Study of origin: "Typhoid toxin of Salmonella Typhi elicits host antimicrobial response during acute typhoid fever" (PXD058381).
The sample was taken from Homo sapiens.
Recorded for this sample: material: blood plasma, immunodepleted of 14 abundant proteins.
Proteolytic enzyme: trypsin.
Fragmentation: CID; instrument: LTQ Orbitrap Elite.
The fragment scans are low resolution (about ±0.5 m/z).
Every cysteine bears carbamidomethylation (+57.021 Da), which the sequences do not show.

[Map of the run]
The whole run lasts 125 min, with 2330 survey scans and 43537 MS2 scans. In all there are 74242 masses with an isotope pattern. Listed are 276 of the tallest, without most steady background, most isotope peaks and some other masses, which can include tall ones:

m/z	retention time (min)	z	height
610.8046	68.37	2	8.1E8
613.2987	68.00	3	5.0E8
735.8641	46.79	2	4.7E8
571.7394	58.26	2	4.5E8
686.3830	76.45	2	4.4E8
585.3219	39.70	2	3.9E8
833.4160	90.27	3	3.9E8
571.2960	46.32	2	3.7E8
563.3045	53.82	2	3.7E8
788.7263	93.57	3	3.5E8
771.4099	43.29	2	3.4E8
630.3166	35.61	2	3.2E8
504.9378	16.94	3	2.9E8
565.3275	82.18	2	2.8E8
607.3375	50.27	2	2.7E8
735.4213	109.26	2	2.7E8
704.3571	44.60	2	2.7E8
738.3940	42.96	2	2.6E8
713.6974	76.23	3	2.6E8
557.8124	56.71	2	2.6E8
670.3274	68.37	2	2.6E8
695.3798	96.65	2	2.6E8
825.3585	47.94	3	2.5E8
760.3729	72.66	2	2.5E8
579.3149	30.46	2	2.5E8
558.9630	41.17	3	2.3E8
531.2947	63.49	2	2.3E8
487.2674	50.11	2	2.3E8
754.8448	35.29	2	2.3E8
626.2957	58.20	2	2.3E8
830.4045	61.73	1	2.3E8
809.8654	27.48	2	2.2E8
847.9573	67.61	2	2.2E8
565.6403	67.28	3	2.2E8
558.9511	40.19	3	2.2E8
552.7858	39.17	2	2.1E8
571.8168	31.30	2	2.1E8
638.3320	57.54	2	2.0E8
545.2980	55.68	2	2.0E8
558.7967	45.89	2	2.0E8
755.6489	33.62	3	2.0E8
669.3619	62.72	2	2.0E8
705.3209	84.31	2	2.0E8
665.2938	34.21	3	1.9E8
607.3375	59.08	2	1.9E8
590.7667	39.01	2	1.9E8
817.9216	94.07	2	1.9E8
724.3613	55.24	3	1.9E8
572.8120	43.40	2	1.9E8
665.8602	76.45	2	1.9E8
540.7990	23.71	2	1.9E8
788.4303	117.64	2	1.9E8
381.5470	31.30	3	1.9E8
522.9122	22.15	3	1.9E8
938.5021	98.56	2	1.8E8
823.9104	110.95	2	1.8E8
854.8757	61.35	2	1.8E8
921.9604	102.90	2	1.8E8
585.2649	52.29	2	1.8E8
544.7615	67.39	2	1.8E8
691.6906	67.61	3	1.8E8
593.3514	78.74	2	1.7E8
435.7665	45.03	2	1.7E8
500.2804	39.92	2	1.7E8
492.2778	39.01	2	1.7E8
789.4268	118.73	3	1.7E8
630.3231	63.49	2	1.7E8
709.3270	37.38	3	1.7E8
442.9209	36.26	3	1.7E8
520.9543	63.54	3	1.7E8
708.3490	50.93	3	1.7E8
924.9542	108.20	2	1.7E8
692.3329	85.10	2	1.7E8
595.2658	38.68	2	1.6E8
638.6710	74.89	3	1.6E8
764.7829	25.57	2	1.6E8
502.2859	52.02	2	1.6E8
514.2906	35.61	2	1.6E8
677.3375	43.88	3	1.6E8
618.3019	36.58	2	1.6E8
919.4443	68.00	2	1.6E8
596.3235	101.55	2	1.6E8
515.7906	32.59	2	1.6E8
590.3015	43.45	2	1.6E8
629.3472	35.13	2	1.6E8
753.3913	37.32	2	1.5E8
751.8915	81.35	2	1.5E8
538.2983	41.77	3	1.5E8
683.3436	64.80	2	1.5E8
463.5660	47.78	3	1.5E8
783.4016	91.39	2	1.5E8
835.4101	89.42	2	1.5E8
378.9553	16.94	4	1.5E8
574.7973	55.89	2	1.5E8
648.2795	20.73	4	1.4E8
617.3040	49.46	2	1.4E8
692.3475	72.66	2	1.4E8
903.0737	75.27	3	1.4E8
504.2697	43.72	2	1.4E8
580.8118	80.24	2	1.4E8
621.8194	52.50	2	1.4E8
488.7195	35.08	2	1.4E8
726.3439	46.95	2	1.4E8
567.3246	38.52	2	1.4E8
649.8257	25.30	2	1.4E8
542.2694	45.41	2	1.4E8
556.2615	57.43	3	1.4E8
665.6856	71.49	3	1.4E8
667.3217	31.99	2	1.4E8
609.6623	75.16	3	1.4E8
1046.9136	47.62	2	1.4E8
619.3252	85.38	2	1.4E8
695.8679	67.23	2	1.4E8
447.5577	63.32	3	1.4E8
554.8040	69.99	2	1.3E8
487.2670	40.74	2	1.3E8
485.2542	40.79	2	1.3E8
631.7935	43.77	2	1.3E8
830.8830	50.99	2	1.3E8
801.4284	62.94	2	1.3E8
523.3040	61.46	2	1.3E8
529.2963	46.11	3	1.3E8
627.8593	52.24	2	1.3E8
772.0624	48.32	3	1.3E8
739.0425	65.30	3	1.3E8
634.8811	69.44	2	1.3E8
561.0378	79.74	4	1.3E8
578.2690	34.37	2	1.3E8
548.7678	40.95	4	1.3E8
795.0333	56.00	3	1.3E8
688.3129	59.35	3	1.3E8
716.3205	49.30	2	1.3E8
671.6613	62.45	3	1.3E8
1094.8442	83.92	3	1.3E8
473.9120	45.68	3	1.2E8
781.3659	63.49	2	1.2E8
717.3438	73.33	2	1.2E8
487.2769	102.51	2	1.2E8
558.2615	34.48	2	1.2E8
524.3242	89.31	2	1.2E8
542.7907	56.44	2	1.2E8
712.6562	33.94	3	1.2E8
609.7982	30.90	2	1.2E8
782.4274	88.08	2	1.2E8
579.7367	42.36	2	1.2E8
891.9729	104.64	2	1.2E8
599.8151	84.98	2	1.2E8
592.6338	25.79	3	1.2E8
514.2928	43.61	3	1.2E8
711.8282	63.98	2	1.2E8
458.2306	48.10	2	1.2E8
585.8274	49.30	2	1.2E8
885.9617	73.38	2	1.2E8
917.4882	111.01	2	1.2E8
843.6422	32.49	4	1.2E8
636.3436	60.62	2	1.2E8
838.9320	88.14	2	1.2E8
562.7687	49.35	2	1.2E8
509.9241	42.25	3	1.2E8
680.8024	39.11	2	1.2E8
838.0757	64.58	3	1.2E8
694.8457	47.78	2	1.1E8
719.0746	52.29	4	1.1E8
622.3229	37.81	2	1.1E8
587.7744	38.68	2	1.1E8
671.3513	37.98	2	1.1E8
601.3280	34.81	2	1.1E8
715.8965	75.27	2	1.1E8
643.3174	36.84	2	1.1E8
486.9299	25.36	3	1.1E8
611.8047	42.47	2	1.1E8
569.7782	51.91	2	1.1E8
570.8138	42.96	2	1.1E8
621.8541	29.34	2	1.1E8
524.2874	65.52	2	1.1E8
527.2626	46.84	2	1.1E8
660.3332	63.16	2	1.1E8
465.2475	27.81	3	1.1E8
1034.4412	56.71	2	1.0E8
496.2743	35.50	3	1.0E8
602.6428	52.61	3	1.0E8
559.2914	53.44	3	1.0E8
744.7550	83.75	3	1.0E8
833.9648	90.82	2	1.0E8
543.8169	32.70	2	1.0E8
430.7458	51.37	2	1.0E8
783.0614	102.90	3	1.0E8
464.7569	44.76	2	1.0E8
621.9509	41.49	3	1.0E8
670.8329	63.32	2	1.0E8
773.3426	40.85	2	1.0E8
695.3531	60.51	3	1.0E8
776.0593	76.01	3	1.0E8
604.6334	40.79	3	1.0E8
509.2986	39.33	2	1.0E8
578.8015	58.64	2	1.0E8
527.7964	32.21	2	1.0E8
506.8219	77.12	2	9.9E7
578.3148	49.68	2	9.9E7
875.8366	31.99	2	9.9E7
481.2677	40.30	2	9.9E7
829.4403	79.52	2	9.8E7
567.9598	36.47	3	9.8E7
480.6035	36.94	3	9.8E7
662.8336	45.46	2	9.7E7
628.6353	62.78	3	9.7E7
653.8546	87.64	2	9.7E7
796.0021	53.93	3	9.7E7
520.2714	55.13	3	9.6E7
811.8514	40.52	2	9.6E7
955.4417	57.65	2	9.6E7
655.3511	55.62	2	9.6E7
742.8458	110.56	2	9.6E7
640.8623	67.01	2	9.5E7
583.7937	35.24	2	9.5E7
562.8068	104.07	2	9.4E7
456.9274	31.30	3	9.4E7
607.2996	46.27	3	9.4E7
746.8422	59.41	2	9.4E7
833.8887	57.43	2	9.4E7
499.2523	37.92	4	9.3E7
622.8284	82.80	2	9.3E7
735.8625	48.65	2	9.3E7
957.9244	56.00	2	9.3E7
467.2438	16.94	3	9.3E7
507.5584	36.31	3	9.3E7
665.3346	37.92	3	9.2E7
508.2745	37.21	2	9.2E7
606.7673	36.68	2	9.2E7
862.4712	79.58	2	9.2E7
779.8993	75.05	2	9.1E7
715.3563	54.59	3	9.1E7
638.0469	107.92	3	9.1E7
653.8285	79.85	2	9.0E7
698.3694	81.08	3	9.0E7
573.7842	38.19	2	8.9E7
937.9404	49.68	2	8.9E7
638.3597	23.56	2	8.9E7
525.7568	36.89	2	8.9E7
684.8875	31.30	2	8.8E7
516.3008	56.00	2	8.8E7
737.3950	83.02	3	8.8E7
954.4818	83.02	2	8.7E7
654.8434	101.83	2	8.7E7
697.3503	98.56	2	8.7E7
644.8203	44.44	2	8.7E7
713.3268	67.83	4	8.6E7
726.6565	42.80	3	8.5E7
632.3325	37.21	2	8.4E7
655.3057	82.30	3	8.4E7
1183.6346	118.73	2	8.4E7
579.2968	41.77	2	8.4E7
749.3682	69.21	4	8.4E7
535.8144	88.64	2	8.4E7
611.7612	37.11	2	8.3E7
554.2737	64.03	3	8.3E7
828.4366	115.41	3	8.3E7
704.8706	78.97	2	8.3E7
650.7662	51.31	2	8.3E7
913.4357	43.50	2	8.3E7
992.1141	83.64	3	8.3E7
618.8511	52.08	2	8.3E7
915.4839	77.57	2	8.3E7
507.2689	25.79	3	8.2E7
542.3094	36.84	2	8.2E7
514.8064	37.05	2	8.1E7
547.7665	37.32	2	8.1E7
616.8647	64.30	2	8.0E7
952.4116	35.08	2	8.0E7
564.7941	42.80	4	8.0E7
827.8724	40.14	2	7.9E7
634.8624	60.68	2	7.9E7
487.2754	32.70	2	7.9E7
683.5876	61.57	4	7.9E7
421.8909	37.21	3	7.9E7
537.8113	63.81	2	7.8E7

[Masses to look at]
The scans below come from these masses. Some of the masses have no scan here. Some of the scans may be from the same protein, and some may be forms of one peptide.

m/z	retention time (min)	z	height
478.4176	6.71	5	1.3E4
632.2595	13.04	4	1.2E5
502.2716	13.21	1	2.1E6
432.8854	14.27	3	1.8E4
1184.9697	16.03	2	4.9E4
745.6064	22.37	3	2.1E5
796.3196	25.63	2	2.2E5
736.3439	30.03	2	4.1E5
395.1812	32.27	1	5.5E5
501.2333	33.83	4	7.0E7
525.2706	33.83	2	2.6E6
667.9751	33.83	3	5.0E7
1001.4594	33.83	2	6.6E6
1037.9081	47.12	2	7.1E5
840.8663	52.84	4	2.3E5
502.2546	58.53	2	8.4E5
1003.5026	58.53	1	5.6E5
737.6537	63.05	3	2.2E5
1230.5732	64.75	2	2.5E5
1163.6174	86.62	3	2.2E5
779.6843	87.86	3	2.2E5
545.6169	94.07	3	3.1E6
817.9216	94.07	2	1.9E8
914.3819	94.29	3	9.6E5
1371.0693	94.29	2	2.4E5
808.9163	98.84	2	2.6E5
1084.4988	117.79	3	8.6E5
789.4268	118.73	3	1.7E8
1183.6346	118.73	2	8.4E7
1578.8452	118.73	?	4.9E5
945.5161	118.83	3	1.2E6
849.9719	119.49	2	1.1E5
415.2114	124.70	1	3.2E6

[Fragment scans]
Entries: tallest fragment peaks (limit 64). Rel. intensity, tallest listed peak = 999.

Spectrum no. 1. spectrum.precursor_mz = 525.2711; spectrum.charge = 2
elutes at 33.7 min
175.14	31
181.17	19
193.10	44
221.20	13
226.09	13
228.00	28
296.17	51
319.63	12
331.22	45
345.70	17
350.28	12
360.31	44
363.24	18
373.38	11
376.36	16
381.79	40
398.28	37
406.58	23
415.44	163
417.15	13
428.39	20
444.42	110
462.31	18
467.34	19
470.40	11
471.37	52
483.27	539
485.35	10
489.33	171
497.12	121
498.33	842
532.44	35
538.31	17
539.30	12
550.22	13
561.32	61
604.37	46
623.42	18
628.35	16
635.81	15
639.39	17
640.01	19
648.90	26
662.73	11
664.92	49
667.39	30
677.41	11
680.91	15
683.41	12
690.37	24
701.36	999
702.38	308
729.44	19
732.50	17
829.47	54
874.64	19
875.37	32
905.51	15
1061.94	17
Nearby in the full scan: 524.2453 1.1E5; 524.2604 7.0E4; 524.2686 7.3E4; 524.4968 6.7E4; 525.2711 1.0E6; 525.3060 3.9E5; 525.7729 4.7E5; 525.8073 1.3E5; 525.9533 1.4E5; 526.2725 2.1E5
Match: GYKPDEGKR - 99%
Fragment assignments: 175.14 [y1], 193.10 [a2], 331.22 [b3-H2O], 360.31 [y3], 415.44 [y7++], 428.39 [b4-H2O], 471.37 [y4-H2O], 489.33 [y4], 497.12 [y8++], 561.32 [b5], 604.37 [y5], 690.37 [b6], 701.36 [y6], 702.38 [y6 M+1], 829.47 [y7], 875.37 [b8]

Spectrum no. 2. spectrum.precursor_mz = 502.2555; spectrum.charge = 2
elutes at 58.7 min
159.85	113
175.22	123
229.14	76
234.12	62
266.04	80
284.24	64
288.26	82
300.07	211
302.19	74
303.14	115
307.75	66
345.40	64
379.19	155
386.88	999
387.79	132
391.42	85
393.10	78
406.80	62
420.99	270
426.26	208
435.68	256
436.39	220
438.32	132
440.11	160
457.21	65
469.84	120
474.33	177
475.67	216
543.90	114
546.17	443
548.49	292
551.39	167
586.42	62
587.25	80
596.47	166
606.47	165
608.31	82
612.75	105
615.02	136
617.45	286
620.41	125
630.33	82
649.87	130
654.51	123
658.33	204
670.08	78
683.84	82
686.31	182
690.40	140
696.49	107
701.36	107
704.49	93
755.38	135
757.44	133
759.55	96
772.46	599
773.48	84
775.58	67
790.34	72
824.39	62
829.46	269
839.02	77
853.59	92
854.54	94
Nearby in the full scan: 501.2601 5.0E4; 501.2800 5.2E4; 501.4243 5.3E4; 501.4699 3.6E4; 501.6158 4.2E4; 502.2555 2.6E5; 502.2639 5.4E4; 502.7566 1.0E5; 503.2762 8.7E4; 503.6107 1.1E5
Match: [Formyl]-ISASAEELR - 90%
Fragment assignments: 175.22 [y1], 229.14 [b2], 288.26 [y2], 300.07 [b3], 386.88 [b4], 387.79 [b4 M+1], 440.11 [b5-H2O], 546.17 [y4], 587.25 [b6], 617.45 [y5], 686.31 [y6-H2O], 704.49 [y6], 829.46 [b8]

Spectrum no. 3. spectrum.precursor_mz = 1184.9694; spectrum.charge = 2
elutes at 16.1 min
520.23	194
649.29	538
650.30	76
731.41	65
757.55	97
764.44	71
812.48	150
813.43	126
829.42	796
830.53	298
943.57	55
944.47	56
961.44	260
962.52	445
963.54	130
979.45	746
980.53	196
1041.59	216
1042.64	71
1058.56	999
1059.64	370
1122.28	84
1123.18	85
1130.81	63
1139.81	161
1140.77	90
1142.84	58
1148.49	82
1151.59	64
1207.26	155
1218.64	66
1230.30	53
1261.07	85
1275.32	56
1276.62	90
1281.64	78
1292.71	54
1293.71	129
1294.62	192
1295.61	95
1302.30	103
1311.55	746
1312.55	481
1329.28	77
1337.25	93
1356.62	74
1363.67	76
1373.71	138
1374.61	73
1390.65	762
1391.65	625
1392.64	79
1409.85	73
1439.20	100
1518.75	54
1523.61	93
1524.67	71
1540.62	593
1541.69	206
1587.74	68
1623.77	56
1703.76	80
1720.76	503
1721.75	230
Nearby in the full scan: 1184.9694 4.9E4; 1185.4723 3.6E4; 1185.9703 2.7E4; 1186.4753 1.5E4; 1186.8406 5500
Match: RLLCNGDNDCGDQSDEANCR - 99%
Fragment assignments: 520.23 [y4], 649.29 [y5], 650.30 [y5 M+1], 764.44 [y6], 812.48 [b7-NH3], 829.42 [b7], 830.53 [b7 M+1], 943.57 [b8], 961.44 [y8-H2O], 979.45 [y8], 980.53 [y8 M+1], 1041.59 [b9-NH3 or y18-H2O++], 1058.56 [b9], 1059.64 [b9 M+1], 1151.59 [y10], 1218.64 [b10], 1311.55 [y11], 1312.55 [y11 M+1], 1390.65 [b12], 1391.65 [b12 M+1], 1518.75 [b13], 1523.61 [y13-NH3], 1524.67 [y13-NH3 M+1], 1540.62 [y13], 1541.69 [y13 M+1], 1587.74 [b14-H2O], 1703.76 [b15-NH3], 1720.76 [b15], 1721.75 [b15 M+1]

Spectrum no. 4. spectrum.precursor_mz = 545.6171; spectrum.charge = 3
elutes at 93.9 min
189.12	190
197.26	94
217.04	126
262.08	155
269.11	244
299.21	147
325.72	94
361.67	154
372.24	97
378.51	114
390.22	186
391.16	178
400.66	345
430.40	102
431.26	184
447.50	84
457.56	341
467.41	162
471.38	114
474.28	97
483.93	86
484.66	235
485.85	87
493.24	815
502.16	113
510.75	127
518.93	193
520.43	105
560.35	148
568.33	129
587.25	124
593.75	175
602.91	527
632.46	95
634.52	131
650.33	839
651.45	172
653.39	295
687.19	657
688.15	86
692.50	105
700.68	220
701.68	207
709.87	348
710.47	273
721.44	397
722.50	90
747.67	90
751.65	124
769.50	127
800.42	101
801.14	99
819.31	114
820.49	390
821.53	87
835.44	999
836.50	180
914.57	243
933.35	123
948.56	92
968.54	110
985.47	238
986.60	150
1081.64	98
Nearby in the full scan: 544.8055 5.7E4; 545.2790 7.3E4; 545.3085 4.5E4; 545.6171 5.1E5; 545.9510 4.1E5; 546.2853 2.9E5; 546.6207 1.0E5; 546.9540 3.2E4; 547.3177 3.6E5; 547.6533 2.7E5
Match: SELTQQLNALFQDK - 99%
Fragment assignments: 189.12 [a2], 217.04 [b2], 262.08 [y2], 269.11 [y4++], 325.72 [y5++], 372.24 [y3-H2O], 390.22 [y3], 400.66 [b7++], 431.26 [b4], 457.56 [b8++], 493.24 [b9++], 602.91 [y10++], 650.33 [y5], 651.45 [y5 M+1], 653.39 [y11++], 687.19 [b12++ or b6], 709.87 [y12++], 721.44 [y6], 722.50 [y6 M+1], 800.42 [b7], 835.44 [y7], 836.50 [y7 M+1], 914.57 [b8], 948.56 [y8], 985.47 [b9], 986.60 [b9 M+1]

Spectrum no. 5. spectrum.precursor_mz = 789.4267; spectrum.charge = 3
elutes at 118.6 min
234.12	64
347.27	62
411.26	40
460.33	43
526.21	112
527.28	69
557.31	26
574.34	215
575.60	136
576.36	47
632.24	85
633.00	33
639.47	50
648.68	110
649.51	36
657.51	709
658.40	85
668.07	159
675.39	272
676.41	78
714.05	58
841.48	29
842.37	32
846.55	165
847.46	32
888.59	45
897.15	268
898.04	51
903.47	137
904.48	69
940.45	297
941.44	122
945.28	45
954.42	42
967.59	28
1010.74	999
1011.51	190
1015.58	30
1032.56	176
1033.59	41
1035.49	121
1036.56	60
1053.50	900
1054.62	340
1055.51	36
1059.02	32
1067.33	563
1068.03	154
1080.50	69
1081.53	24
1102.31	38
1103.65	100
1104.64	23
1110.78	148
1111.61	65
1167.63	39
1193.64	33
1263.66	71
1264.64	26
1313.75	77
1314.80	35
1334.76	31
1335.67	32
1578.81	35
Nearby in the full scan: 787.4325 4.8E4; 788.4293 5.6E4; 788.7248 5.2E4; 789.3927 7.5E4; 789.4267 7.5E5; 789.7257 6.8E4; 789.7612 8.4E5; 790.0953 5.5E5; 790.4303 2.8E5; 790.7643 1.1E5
Match: VPTADLEDVLPLAEDITNILSK - 99%
Fragment assignments: 234.12 [y2], 347.27 [y3], 460.33 [y4], 557.31 [y5-NH3], 574.34 [y5], 575.60 [b11++], 632.24 [b12++], 648.68 [y12-H2O++ or y12-NH3++], 657.51 [y12++], 668.07 [b13++], 675.39 [y6], 676.41 [y6 M+1], 714.05 [y13++], 841.48 [b8], 846.55 [b16++], 897.15 [b17++], 903.47 [y8], 904.48 [y8 M+1], 940.45 [b9], 941.44 [b9 M+1], 1010.74 [b19++], 1015.58 [y9-NH3], 1032.56 [y9], 1033.59 [y9 M+1], 1035.49 [b10-H2O or y19++], 1053.50 [b10], 1054.62 [b10 M+1], 1067.33 [b20++], 1103.65 [y10], 1104.64 [y10 M+1], 1110.78 [b21++], 1263.66 [b12], 1264.64 [b12 M+1], 1313.75 [y12], 1314.80 [y12 M+1], 1334.76 [b13], 1335.67 [b13 M+1], 1578.81 [b15]

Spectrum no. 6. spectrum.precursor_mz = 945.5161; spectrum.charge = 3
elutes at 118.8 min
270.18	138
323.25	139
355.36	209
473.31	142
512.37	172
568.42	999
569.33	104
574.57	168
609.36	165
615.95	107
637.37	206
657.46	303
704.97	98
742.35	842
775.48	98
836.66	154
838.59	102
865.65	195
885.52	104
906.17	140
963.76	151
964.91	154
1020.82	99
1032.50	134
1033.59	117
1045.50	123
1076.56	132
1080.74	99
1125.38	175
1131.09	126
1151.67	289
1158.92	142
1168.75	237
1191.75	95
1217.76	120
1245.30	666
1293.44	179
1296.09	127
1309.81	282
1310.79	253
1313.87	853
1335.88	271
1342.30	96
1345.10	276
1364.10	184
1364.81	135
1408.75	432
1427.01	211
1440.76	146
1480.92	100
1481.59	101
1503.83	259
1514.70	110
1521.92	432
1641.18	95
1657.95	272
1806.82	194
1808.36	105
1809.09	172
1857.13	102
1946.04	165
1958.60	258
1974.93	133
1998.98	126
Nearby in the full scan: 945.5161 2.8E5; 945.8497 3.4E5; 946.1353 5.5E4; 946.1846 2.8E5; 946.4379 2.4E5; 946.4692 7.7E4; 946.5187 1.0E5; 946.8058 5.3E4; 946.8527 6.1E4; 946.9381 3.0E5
Match: [Formyl]-LAQKVPTADLEDVLPLAEDITNILSK - 40%
Fragment assignments: 323.25 [b3-H2O], 568.42 [b5], 569.33 [b5 M+1], 574.57 [y5], 657.46 [y12++ or y6-H2O], 704.97 [b13++ or y13-H2O++], 885.52 [y16++ or y8-H2O], 1080.74 [b20++], 1125.38 [y21-H2O++], 1131.09 [b21++], 1309.81 [b12], 1310.79 [b12 M+1], 1313.87 [y12], 1335.88 [b25-H2O++], 1345.10 [b25++], 1408.75 [b13], 1427.01 [y13], 1521.92 [b14]

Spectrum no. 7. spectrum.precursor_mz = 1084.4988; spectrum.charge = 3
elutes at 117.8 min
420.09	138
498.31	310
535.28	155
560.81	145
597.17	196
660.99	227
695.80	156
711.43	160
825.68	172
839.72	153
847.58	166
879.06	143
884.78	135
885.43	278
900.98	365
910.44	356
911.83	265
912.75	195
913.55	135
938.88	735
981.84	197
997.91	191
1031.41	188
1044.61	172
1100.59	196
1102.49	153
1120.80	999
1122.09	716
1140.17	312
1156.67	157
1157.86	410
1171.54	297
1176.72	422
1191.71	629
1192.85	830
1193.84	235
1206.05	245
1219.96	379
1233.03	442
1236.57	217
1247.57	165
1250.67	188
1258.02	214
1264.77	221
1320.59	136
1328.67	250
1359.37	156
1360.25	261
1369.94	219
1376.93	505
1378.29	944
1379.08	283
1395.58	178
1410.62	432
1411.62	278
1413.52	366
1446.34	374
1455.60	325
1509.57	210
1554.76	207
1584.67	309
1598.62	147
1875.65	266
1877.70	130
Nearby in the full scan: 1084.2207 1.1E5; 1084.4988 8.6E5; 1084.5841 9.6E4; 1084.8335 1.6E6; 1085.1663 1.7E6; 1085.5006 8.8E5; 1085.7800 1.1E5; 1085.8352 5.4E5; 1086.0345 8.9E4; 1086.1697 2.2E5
Match: EYANQFM[Oxidation]W[Dioxidation]EYSTNYGQAPLSLLVSYTK - 40%
Fragment assignments: 498.31 [y4], 560.81 [y10++], 910.44 [y8], 1100.59 [b8-H2O], 1120.80 [y10], 1171.54 [b19++], 1176.72 [y20++], 1191.71 [y11], 1206.05 [b20-H2O++], 1247.57 [b9], 1376.93 [y13], 1410.62 [b10], 1411.62 [b10 M+1], 1598.62 [b12], 1875.65 [b14]

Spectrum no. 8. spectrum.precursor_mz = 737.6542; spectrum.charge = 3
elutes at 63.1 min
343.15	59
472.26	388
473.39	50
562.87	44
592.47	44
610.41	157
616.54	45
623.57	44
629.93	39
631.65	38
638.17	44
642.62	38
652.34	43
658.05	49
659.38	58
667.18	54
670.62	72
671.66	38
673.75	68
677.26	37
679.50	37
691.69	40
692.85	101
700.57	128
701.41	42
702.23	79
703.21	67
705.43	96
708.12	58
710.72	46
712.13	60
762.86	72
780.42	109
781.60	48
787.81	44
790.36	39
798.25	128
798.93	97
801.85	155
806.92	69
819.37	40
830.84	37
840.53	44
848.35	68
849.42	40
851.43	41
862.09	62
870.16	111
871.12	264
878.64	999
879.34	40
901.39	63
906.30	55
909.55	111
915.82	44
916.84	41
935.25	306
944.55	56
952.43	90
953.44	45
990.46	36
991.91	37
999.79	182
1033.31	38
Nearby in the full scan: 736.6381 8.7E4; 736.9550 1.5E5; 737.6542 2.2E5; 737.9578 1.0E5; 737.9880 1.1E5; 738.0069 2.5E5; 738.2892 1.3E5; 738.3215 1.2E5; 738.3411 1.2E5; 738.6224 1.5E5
Match: [Formyl]-GQELCADYSENTFTEYKK - 85%
Fragment assignments: 343.15 [b3], 705.43 [y11++], 762.86 [y12++], 878.64 [y14++], 935.25 [y15++], 999.79 [y16++]

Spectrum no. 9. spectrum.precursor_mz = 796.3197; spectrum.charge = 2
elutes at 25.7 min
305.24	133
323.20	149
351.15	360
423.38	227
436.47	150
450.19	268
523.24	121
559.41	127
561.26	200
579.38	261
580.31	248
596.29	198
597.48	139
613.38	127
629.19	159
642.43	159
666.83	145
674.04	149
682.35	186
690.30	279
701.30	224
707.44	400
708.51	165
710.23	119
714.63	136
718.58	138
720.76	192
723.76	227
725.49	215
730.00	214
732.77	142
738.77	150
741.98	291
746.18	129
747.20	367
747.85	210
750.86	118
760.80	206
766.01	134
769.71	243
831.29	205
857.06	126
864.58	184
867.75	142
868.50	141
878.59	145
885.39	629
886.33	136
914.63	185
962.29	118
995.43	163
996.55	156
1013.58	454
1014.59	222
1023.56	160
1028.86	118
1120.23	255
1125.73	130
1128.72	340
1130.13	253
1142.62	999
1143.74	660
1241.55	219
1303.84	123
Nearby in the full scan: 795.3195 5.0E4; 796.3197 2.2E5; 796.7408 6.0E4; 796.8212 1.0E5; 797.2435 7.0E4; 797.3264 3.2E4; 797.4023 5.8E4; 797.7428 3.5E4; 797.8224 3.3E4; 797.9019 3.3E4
Match: [Formyl]-QGHVEQCECFGGR - 90%
Fragment assignments: 323.20 [a3], 351.15 [b3], 436.47 [y4], 450.19 [b4], 561.26 [b5-H2O], 579.38 [b5], 596.29 [y5], 707.44 [b6], 708.51 [b6 M+1], 718.58 [y12++], 725.49 [y6], 885.39 [y7], 886.33 [y7 M+1], 1013.58 [y8], 1014.59 [y8 M+1], 1142.62 [y9], 1143.74 [y9 M+1], 1241.55 [y10]

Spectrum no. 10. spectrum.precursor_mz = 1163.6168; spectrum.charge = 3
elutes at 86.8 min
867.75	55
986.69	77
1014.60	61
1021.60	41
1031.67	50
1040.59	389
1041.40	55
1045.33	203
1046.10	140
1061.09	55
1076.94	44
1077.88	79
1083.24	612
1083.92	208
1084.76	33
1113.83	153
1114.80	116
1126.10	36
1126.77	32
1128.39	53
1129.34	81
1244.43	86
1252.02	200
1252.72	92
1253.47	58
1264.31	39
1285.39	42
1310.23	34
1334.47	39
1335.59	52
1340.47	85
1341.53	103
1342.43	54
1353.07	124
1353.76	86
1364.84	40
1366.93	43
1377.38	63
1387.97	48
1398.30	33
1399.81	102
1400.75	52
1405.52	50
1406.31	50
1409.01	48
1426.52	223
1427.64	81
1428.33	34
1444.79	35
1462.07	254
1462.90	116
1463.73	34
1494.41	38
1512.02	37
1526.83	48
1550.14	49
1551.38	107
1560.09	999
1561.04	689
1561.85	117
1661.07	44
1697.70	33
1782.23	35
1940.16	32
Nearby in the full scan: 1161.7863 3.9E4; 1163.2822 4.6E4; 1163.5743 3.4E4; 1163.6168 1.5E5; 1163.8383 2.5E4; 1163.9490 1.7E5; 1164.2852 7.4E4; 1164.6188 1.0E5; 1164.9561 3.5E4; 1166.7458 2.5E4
Match: LKKPVAFSDYIHPVCLPDRETAASLLQ[Deamidated]AGYK - 20%; else LKKPVAFSDYIHPVCLPDRETAASLLQAGYK as its M+1 isotope - 10%
Fragment assignments (best match): 986.69 [b9], 1040.59 [y28+++], 1045.33 [y19++], 1083.24 [y29+++], 1113.83 [y20++], 1252.02 [y22++], 1252.72 [y12], 1353.07 [y24++], 1399.81 [b12], 1400.75 [b12 M+1], 1405.52 [b25++], 1426.52 [y25++], 1462.07 [b26++ or y26++], 1512.02 [y27++], 1551.38 [y28-H2O++], 1560.09 [y28++]

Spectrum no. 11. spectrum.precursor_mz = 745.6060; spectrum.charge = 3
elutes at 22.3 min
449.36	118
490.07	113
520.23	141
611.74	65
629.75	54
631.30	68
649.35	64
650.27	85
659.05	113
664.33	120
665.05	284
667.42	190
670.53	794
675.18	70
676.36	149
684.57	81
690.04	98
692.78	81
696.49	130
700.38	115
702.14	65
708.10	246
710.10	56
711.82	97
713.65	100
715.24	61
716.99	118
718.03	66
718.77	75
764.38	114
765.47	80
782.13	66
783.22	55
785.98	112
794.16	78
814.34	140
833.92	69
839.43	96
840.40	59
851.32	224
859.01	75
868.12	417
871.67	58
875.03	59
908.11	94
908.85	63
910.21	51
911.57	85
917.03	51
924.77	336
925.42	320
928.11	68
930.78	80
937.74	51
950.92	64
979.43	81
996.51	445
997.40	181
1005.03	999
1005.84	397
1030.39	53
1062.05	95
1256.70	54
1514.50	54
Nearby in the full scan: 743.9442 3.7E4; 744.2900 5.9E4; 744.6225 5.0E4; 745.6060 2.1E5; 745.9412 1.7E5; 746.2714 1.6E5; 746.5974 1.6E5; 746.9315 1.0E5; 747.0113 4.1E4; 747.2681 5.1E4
Match: none found

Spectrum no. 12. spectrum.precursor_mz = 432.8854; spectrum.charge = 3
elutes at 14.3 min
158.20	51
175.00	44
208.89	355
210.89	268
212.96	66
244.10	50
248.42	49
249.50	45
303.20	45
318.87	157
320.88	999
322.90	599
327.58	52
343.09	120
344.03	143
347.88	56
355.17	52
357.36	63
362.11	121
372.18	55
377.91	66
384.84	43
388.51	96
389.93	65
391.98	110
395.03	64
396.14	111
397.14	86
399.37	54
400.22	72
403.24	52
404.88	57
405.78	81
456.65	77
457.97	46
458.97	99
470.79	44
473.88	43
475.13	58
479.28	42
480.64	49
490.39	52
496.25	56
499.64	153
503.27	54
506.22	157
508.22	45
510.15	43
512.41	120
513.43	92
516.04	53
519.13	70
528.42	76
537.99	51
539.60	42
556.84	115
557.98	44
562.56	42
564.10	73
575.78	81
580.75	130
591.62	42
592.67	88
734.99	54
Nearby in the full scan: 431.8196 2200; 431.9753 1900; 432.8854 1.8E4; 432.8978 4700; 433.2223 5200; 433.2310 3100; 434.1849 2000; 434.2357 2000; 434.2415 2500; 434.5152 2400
Match: unidentified

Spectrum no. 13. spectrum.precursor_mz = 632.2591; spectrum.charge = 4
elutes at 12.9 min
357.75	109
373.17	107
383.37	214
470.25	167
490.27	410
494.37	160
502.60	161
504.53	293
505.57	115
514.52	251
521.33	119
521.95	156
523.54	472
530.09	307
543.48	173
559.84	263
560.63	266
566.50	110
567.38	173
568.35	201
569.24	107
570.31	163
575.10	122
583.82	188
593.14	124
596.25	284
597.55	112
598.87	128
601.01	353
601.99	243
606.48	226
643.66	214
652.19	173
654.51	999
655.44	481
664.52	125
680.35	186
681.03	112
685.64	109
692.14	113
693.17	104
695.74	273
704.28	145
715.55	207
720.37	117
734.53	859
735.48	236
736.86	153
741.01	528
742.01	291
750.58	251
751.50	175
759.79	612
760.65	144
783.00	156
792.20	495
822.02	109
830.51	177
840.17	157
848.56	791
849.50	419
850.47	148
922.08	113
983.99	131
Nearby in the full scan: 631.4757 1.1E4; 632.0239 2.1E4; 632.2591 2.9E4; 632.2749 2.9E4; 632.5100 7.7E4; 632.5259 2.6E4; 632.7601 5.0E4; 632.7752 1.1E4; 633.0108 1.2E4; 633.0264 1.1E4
Match: RLLCN[Deamidated]GDNDCGDQSDEANCRR - 45%; else RLLCNGDNDCGDQSDEAN[Deamidated]CRR - 30%; else RLLCNGDN[Deamidated]DCGDQSDEANCRR - 5%
The doubt is over which residue is modified.
Fragment assignments (best match): 383.37 [b3], 490.27 [y12+++], 530.09 [b9++], 654.51 [y11++], 715.55 [b6 or y18+++], 734.53 [y12++], 792.20 [y13++], 830.51 [b7], 848.56 [y14++]

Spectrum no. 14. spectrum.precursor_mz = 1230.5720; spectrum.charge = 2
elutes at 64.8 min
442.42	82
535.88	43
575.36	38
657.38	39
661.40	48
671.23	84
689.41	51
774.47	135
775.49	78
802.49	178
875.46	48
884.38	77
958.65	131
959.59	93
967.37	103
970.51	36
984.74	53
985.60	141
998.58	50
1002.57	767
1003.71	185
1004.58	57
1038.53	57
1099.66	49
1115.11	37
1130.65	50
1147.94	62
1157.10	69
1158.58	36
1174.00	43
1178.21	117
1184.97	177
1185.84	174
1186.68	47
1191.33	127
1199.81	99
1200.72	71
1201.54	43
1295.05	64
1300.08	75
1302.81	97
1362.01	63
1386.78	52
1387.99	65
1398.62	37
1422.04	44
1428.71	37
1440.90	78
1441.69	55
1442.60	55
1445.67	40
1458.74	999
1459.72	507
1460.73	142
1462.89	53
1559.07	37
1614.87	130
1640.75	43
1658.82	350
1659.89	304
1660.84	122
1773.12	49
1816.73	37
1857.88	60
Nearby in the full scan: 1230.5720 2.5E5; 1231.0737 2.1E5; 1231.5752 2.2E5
Match: [Formyl]-RQECSIPVCGQDQVTVAMTPR - 40%
Fragment assignments: 442.42 [b3], 575.36 [y5], 657.38 [y6-NH3], 661.40 [a5], 671.23 [b5-H2O], 689.41 [b5], 774.47 [a6], 775.49 [y7], 802.49 [b6], 984.74 [y9-H2O], 985.60 [y9-NH3], 998.58 [b8], 1002.57 [y9], 1003.71 [y9 M+1], 1099.66 [y10-H2O], 1130.65 [a9], 1158.58 [b9], 1302.81 [y12], 1458.74 [b12], 1459.72 [b12 M+1], 1462.89 [y13], 1658.82 [y15], 1659.89 [y15 M+1], 1857.88 [a16]

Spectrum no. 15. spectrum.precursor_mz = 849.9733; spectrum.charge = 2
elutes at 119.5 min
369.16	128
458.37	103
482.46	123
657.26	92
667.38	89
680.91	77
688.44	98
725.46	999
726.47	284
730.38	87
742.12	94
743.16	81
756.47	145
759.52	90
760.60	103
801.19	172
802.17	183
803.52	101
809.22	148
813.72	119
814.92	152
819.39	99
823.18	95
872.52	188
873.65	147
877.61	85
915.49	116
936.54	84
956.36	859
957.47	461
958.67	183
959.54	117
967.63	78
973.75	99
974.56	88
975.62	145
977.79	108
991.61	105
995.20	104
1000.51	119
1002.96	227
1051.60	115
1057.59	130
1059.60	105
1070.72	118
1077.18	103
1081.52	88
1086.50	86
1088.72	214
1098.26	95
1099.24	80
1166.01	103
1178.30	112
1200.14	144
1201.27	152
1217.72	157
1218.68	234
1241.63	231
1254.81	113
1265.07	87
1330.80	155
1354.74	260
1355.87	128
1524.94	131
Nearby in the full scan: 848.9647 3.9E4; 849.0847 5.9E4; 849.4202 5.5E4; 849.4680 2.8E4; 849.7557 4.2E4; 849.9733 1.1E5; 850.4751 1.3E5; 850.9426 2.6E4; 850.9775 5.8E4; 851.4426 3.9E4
Match: [Formyl]-VAGLLEDTFPGLLGLR - 90%
Fragment assignments: 369.16 [b4], 458.37 [y4], 482.46 [b5], 725.46 [y7], 872.52 [y8], 956.36 [b9-H2O], 957.47 [b9-H2O M+1], 973.75 [y9], 1088.72 [y10], 1217.72 [y11], 1241.63 [b12], 1330.80 [y12], 1354.74 [b13], 1355.87 [b13 M+1], 1524.94 [b15]

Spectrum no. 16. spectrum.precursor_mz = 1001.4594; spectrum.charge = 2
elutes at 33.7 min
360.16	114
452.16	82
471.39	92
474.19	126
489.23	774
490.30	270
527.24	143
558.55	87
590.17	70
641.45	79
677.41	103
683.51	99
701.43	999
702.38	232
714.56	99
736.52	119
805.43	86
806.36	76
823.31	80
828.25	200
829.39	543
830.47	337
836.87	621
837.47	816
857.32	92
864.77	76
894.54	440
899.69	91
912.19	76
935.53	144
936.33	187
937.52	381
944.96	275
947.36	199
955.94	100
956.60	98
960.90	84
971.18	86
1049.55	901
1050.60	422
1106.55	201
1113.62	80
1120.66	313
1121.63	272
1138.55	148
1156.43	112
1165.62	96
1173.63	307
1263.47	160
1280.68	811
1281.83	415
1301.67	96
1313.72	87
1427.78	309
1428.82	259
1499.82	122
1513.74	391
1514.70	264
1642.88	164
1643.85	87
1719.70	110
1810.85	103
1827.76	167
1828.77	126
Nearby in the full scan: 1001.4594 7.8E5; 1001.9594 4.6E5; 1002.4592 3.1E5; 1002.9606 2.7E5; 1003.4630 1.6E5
Relative to scan 1, this peptide measures about 952.38 Da heavier. The two peak together, so the shorter may have broken off the longer in the ion source. The peaks in common include that scan's y3, y4, y6 and y7. Moved by the same mass: that scan's b5 to 1513.74 (b13 here), b6 to 1642.88 (b14 here), b8 to 1827.76 (b16 here).
Match: ITDNMFCAGYKPDEGKR - 99%
Fragment assignments: 360.16 [y3], 471.39 [y4-H2O], 489.23 [y4], 490.30 [y4 M+1], 683.51 [y6-H2O], 701.43 [y6], 702.38 [y6 M+1], 714.56 [y12++], 829.39 [y7], 830.47 [y7 M+1], 836.87 [y14++], 894.54 [y15++], 935.53 [b8-H2O], 944.96 [y16++], 1049.55 [y9], 1050.60 [y9 M+1], 1120.66 [y10], 1121.63 [y10 M+1], 1156.43 [b10-NH3], 1173.63 [b10], 1280.68 [y11], 1281.83 [y11 M+1], 1301.67 [b11], 1427.78 [y12], 1428.82 [y12 M+1], 1513.74 [b13], 1514.70 [b13 M+1], 1642.88 [b14], 1643.85 [b14 M+1], 1810.85 [b16-NH3], 1827.76 [b16], 1828.77 [b16 M+1]

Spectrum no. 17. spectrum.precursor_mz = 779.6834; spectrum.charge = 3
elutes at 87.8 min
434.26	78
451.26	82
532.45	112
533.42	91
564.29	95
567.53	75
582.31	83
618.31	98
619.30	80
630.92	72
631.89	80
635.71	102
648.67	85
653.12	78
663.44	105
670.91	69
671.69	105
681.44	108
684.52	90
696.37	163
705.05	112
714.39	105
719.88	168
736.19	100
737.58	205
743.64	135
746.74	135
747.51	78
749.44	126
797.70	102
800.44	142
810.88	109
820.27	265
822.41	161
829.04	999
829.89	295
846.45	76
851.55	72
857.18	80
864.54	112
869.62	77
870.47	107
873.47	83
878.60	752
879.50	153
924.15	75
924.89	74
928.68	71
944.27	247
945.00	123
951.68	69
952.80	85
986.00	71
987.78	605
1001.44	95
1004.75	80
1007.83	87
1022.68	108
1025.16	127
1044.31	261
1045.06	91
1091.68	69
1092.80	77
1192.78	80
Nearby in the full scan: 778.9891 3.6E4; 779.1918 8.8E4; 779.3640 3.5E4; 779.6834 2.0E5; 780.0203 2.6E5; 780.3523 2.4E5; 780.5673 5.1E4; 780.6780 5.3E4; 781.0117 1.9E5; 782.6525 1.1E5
Match: SYLSMVGSCCTS[Dehydrated]ASPTVCFLK - 40%; else SYLSMVGSCCT[Dehydrated]SASPTVCFLK - 30%; else SYLSMVGSCCTSAS[Dehydrated]PTVCFLK - 5%; else SYLSMVGS[Dehydrated]CCTSASPTVCFLK - 5%
The doubt is over which residue is modified.
Fragment assignments (best match): 451.26 [b4], 564.29 [b5-H2O or b10-H2O++], 567.53 [y4], 582.31 [b5], 663.44 [b6-H2O], 681.44 [b6], 737.58 [b14++], 749.44 [y6-H2O], 800.44 [y14++], 829.04 [y15++], 846.45 [y7-H2O], 864.54 [y7], 869.62 [y16-H2O++], 878.60 [y16++], 944.27 [y17++], 951.68 [y8], 987.78 [y18++], 1022.68 [y9], 1044.31 [y19++], 1091.68 [y10], 1192.78 [y11]

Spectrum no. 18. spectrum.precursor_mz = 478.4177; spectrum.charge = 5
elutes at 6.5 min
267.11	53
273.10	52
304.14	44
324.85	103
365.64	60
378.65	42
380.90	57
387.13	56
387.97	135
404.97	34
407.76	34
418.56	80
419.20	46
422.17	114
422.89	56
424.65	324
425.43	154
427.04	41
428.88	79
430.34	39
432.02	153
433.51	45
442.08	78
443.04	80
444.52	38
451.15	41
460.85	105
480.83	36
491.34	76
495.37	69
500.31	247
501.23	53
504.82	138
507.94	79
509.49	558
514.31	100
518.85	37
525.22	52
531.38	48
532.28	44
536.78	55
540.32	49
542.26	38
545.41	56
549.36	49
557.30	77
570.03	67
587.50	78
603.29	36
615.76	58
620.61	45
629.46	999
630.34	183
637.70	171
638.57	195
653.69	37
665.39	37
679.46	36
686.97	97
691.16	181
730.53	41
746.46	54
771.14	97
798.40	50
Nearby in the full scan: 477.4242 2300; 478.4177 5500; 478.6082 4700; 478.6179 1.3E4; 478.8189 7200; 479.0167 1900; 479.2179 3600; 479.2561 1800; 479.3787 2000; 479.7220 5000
Match: unassigned

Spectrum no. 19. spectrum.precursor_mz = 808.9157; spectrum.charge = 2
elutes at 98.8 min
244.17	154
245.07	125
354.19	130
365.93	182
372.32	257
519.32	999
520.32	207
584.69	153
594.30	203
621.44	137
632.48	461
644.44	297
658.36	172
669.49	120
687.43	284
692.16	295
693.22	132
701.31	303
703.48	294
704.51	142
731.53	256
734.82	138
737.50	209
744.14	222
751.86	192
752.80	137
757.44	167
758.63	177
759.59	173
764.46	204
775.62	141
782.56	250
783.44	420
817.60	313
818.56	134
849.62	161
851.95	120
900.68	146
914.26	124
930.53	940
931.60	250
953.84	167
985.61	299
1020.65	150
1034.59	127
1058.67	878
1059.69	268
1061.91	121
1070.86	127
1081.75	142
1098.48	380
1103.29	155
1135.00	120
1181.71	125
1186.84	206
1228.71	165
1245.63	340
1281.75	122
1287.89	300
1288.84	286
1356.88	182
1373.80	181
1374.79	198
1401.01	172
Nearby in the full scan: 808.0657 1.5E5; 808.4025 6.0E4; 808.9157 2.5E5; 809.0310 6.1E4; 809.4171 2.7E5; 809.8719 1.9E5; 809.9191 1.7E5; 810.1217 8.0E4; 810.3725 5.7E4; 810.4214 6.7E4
Match: SELTQQLNALFQD[Dehydrated]K - 45%
Fragment assignments: 244.17 [y2], 372.32 [y3], 519.32 [y4], 520.32 [y4 M+1], 632.48 [y5], 644.44 [y11++], 669.49 [b6-H2O], 687.43 [b6], 701.31 [y12++], 703.48 [y6], 704.51 [y6 M+1], 782.56 [b7-H2O], 783.44 [b7-NH3], 817.60 [y7], 818.56 [y7 M+1], 930.53 [y8], 931.60 [y8 M+1], 985.61 [b9], 1058.67 [y9], 1059.69 [y9 M+1], 1081.75 [b10-NH3], 1186.84 [y10], 1228.71 [b11-NH3], 1245.63 [b11], 1287.89 [y11], 1288.84 [y11 M+1], 1356.88 [b12-NH3], 1373.80 [b12]

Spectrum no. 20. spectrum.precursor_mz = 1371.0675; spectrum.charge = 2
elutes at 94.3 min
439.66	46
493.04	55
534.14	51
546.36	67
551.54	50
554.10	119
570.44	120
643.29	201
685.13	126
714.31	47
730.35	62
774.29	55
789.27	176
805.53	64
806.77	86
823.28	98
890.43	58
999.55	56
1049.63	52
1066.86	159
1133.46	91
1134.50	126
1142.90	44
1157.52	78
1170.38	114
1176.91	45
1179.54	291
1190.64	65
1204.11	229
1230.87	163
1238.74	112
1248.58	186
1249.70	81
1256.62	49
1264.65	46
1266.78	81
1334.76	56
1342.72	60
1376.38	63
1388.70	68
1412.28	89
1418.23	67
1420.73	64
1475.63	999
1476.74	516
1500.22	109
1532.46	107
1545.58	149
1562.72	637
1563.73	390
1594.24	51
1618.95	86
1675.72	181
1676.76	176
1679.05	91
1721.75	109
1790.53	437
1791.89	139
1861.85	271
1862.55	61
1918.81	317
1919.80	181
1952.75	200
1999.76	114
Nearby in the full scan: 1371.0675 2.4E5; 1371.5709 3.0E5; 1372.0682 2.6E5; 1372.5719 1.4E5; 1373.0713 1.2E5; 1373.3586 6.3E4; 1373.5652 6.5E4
Match: CSSPEVYGADISPNMLCAGYFDCK - 90%
Fragment assignments: 643.29 [b6-NH3], 714.31 [y5-H2O], 789.27 [y6], 823.28 [b7], 1133.46 [y9], 1179.54 [b11], 1204.11 [y21++], 1248.58 [b12-H2O], 1249.70 [b12-H2O M+1], 1264.65 [y10], 1266.78 [b12], 1475.63 [y12], 1476.74 [y12 M+1], 1545.58 [y13-NH3], 1562.72 [y13], 1563.73 [y13 M+1], 1675.72 [y14], 1676.76 [y14 M+1], 1721.75 [b16], 1790.53 [y15], 1861.85 [y16], 1918.81 [y17], 1919.80 [y17 M+1], 1952.75 [b18]

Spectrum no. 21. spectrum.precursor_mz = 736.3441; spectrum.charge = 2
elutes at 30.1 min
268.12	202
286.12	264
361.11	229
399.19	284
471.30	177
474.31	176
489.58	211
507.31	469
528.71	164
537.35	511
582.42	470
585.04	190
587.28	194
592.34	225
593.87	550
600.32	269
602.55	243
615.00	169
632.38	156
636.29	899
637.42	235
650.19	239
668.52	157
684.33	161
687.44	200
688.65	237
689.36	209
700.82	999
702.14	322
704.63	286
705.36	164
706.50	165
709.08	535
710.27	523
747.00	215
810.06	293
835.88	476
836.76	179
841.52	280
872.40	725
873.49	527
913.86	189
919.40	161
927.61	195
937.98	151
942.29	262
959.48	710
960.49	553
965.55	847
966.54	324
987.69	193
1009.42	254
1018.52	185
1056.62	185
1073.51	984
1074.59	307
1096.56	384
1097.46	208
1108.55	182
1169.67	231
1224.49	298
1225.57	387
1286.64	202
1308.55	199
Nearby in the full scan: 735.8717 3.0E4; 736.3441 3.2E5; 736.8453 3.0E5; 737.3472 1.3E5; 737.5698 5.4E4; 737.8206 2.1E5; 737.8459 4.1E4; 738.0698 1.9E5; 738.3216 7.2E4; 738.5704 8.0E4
Match: [Formyl]-QEINSHVEMQTK - 90%
Fragment assignments: 268.12 [b2-H2O], 286.12 [b2], 399.19 [b3], 507.31 [y4], 537.35 [y9++], 593.87 [y10++], 600.32 [b5], 636.29 [y5], 637.42 [y5 M+1], 872.40 [y7], 959.48 [y8], 960.49 [y8 M+1], 965.55 [b8], 966.54 [b8 M+1], 1073.51 [y9], 1074.59 [y9 M+1], 1096.56 [b9], 1097.46 [b9 M+1], 1224.49 [b10], 1308.55 [b11-NH3]

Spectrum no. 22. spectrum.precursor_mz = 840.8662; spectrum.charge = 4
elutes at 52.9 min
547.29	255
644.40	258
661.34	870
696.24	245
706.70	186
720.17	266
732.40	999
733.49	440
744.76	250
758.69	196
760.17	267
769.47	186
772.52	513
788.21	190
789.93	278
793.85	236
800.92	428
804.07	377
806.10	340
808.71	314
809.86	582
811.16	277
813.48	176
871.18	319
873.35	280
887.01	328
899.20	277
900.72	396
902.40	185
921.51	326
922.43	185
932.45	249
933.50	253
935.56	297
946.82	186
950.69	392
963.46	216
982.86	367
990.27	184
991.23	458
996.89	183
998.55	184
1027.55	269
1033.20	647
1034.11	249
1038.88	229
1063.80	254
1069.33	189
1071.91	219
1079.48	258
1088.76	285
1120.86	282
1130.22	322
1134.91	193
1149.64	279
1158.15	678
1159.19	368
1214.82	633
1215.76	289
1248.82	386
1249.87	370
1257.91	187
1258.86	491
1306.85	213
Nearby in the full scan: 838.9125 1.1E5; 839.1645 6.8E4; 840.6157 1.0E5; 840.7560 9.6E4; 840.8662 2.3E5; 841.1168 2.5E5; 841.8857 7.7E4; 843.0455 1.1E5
Match: M[Oxidation]VQEQCCHSQLEELHCATGISLANEQDR as its M+1 isotope - 75%
Fragment assignments: 547.29 [y4], 661.34 [y5], 696.24 [b16+++], 732.40 [y6], 733.49 [y6 M+1], 772.52 [b19+++], 900.72 [b23+++], 932.45 [y8], 1027.55 [y9-H2O], 1158.15 [b19++], 1214.82 [b20++]

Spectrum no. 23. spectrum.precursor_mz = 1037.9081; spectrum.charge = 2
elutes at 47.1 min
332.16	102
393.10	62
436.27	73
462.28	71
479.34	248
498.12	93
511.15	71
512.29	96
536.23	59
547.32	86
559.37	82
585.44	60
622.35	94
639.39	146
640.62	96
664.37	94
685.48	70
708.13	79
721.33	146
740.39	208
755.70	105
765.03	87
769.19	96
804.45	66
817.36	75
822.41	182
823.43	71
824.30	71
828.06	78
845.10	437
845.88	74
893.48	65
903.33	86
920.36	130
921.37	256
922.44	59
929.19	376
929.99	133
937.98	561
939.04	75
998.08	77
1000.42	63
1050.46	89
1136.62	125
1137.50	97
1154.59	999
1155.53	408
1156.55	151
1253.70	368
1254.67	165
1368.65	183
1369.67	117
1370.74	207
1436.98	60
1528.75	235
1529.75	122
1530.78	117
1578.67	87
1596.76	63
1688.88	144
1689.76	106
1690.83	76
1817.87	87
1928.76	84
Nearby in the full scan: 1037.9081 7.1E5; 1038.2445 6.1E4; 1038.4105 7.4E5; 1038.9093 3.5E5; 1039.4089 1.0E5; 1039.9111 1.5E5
Match: SLGECCDVEDST[Dehydrated]TCFNAK - 40%; else SLGECCDVED[Dehydrated]STTCFNAK - 25%; else SLGECCDVEDS[Dehydrated]TTCFNAK - 20%
The doubt is over which residue is modified.
Fragment assignments (best match): 332.16 [y3], 462.28 [y4-NH3], 479.34 [y4], 547.32 [b5], 622.35 [y5-NH3], 639.39 [y5], 740.39 [y6], 765.03 [y13++], 804.45 [b7-H2O], 822.41 [b7], 823.43 [y7], 845.10 [y14++], 903.33 [b8-H2O], 921.37 [b8], 922.44 [b8 M+1], 929.19 [y16-H2O++], 937.98 [y16++], 1050.46 [b9], 1136.62 [y10-H2O], 1137.50 [y10-H2O M+1], 1154.59 [y10], 1155.53 [y10 M+1], 1253.70 [y11], 1254.67 [y11 M+1], 1368.65 [y12], 1369.67 [y12 M+1], 1528.75 [y13], 1529.75 [y13 M+1], 1578.67 [b14-H2O], 1596.76 [b14], 1688.88 [y14], 1689.76 [y14 M+1], 1817.87 [y15], 1928.76 [b17]

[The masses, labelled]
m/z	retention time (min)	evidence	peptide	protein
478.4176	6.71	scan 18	not assigned	-
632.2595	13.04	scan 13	RLLCN[Deamidated]GDNDCGDQSDEANCRR (only a guess)	C8B, if the peptide is right
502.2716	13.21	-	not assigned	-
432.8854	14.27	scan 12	not assigned	-
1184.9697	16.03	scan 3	RLLCNGDNDCGDQSDEANCR	C8B
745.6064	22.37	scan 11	not assigned	-
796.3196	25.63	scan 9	[Formyl]-QGHVEQCECFGGR	HGFAC
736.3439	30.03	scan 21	[Formyl]-QEINSHVEMQTK	SERPINA7
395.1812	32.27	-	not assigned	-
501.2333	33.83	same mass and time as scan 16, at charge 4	ITDNMFCAGYKPDEGKR	F2
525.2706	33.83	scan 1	GYKPDEGKR	F2
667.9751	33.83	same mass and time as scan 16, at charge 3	ITDNMFCAGYKPDEGKR	F2
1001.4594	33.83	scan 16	ITDNMFCAGYKPDEGKR	F2
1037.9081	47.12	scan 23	SLGECCDVEDST[Dehydrated]TCFNAK (site uncertain)	GC
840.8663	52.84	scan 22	M[Oxidation]VQEQCCHSQLEELHCATGISLANEQDR as its M+1 isotope (uncertain)	FBLN1, if the peptide is right
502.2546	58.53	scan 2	[Formyl]-ISASAEELR	APOA4
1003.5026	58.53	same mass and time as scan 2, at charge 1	[Formyl]-ISASAEELR	APOA4
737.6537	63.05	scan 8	[Formyl]-GQELCADYSENTFTEYKK	GC
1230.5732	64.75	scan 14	[Formyl]-RQECSIPVCGQDQVTVAMTPR (only a guess)	F2, if the peptide is right
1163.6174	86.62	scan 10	LKKPVAFSDYIHPVCLPDRETAASLLQ[Deamidated]AGYK (only a guess)	F2, if the peptide is right
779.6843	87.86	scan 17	SYLSMVGSCCTS[Dehydrated]ASPTVCFLK (site uncertain)	GC
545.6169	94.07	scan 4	SELTQQLNALFQDK	APOA4
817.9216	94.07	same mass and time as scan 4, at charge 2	SELTQQLNALFQDK	APOA4
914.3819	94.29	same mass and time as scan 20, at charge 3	CSSPEVYGADISPNMLCAGYFDCK	HGFAC
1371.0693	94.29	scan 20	CSSPEVYGADISPNMLCAGYFDCK	HGFAC
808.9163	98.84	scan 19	SELTQQLNALFQD[Dehydrated]K (only a guess)	APOA4, if the peptide is right
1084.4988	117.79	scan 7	EYANQFM[Oxidation]W[Dioxidation]EYSTNYGQAPLSLLVSYTK (only a guess)	GC, if the peptide is right
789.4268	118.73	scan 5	VPTADLEDVLPLAEDITNILSK	GC
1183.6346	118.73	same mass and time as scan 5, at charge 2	VPTADLEDVLPLAEDITNILSK	GC
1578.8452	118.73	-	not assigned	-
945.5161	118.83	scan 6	[Formyl]-LAQKVPTADLEDVLPLAEDITNILSK (only a guess)	GC, if the peptide is right
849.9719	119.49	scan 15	[Formyl]-VAGLLEDTFPGLLGLR	IGFALS
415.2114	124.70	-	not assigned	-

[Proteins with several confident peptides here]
- Scans 1 and 16: 2 peptides of Prothrombin (F2, P00734). These scans cover residues 544-560 of its 622 residues. Scans 10 and 14 may belong here too.
- Scans 2 and 4: 2 peptides of Apolipoprotein A-IV (APOA4, P06727). These scans cover residues 52-65 and 256-264 of its 396 residues. Scan 19 may belong here too.
- Scans 5, 8, 17 and 23: 4 peptides of Vitamin D-binding protein (GC, P02774). These scans cover residues 181-201, 243-264, 371-388 and 403-420 of its 474 residues. Scans 6 and 7 may belong here too.
- Scans 9 and 20: 2 peptides of Hepatocyte growth factor activator serine protease (HGFAC, Q04756). These scans cover residues 222-234 and 567-590 of its 655 residues.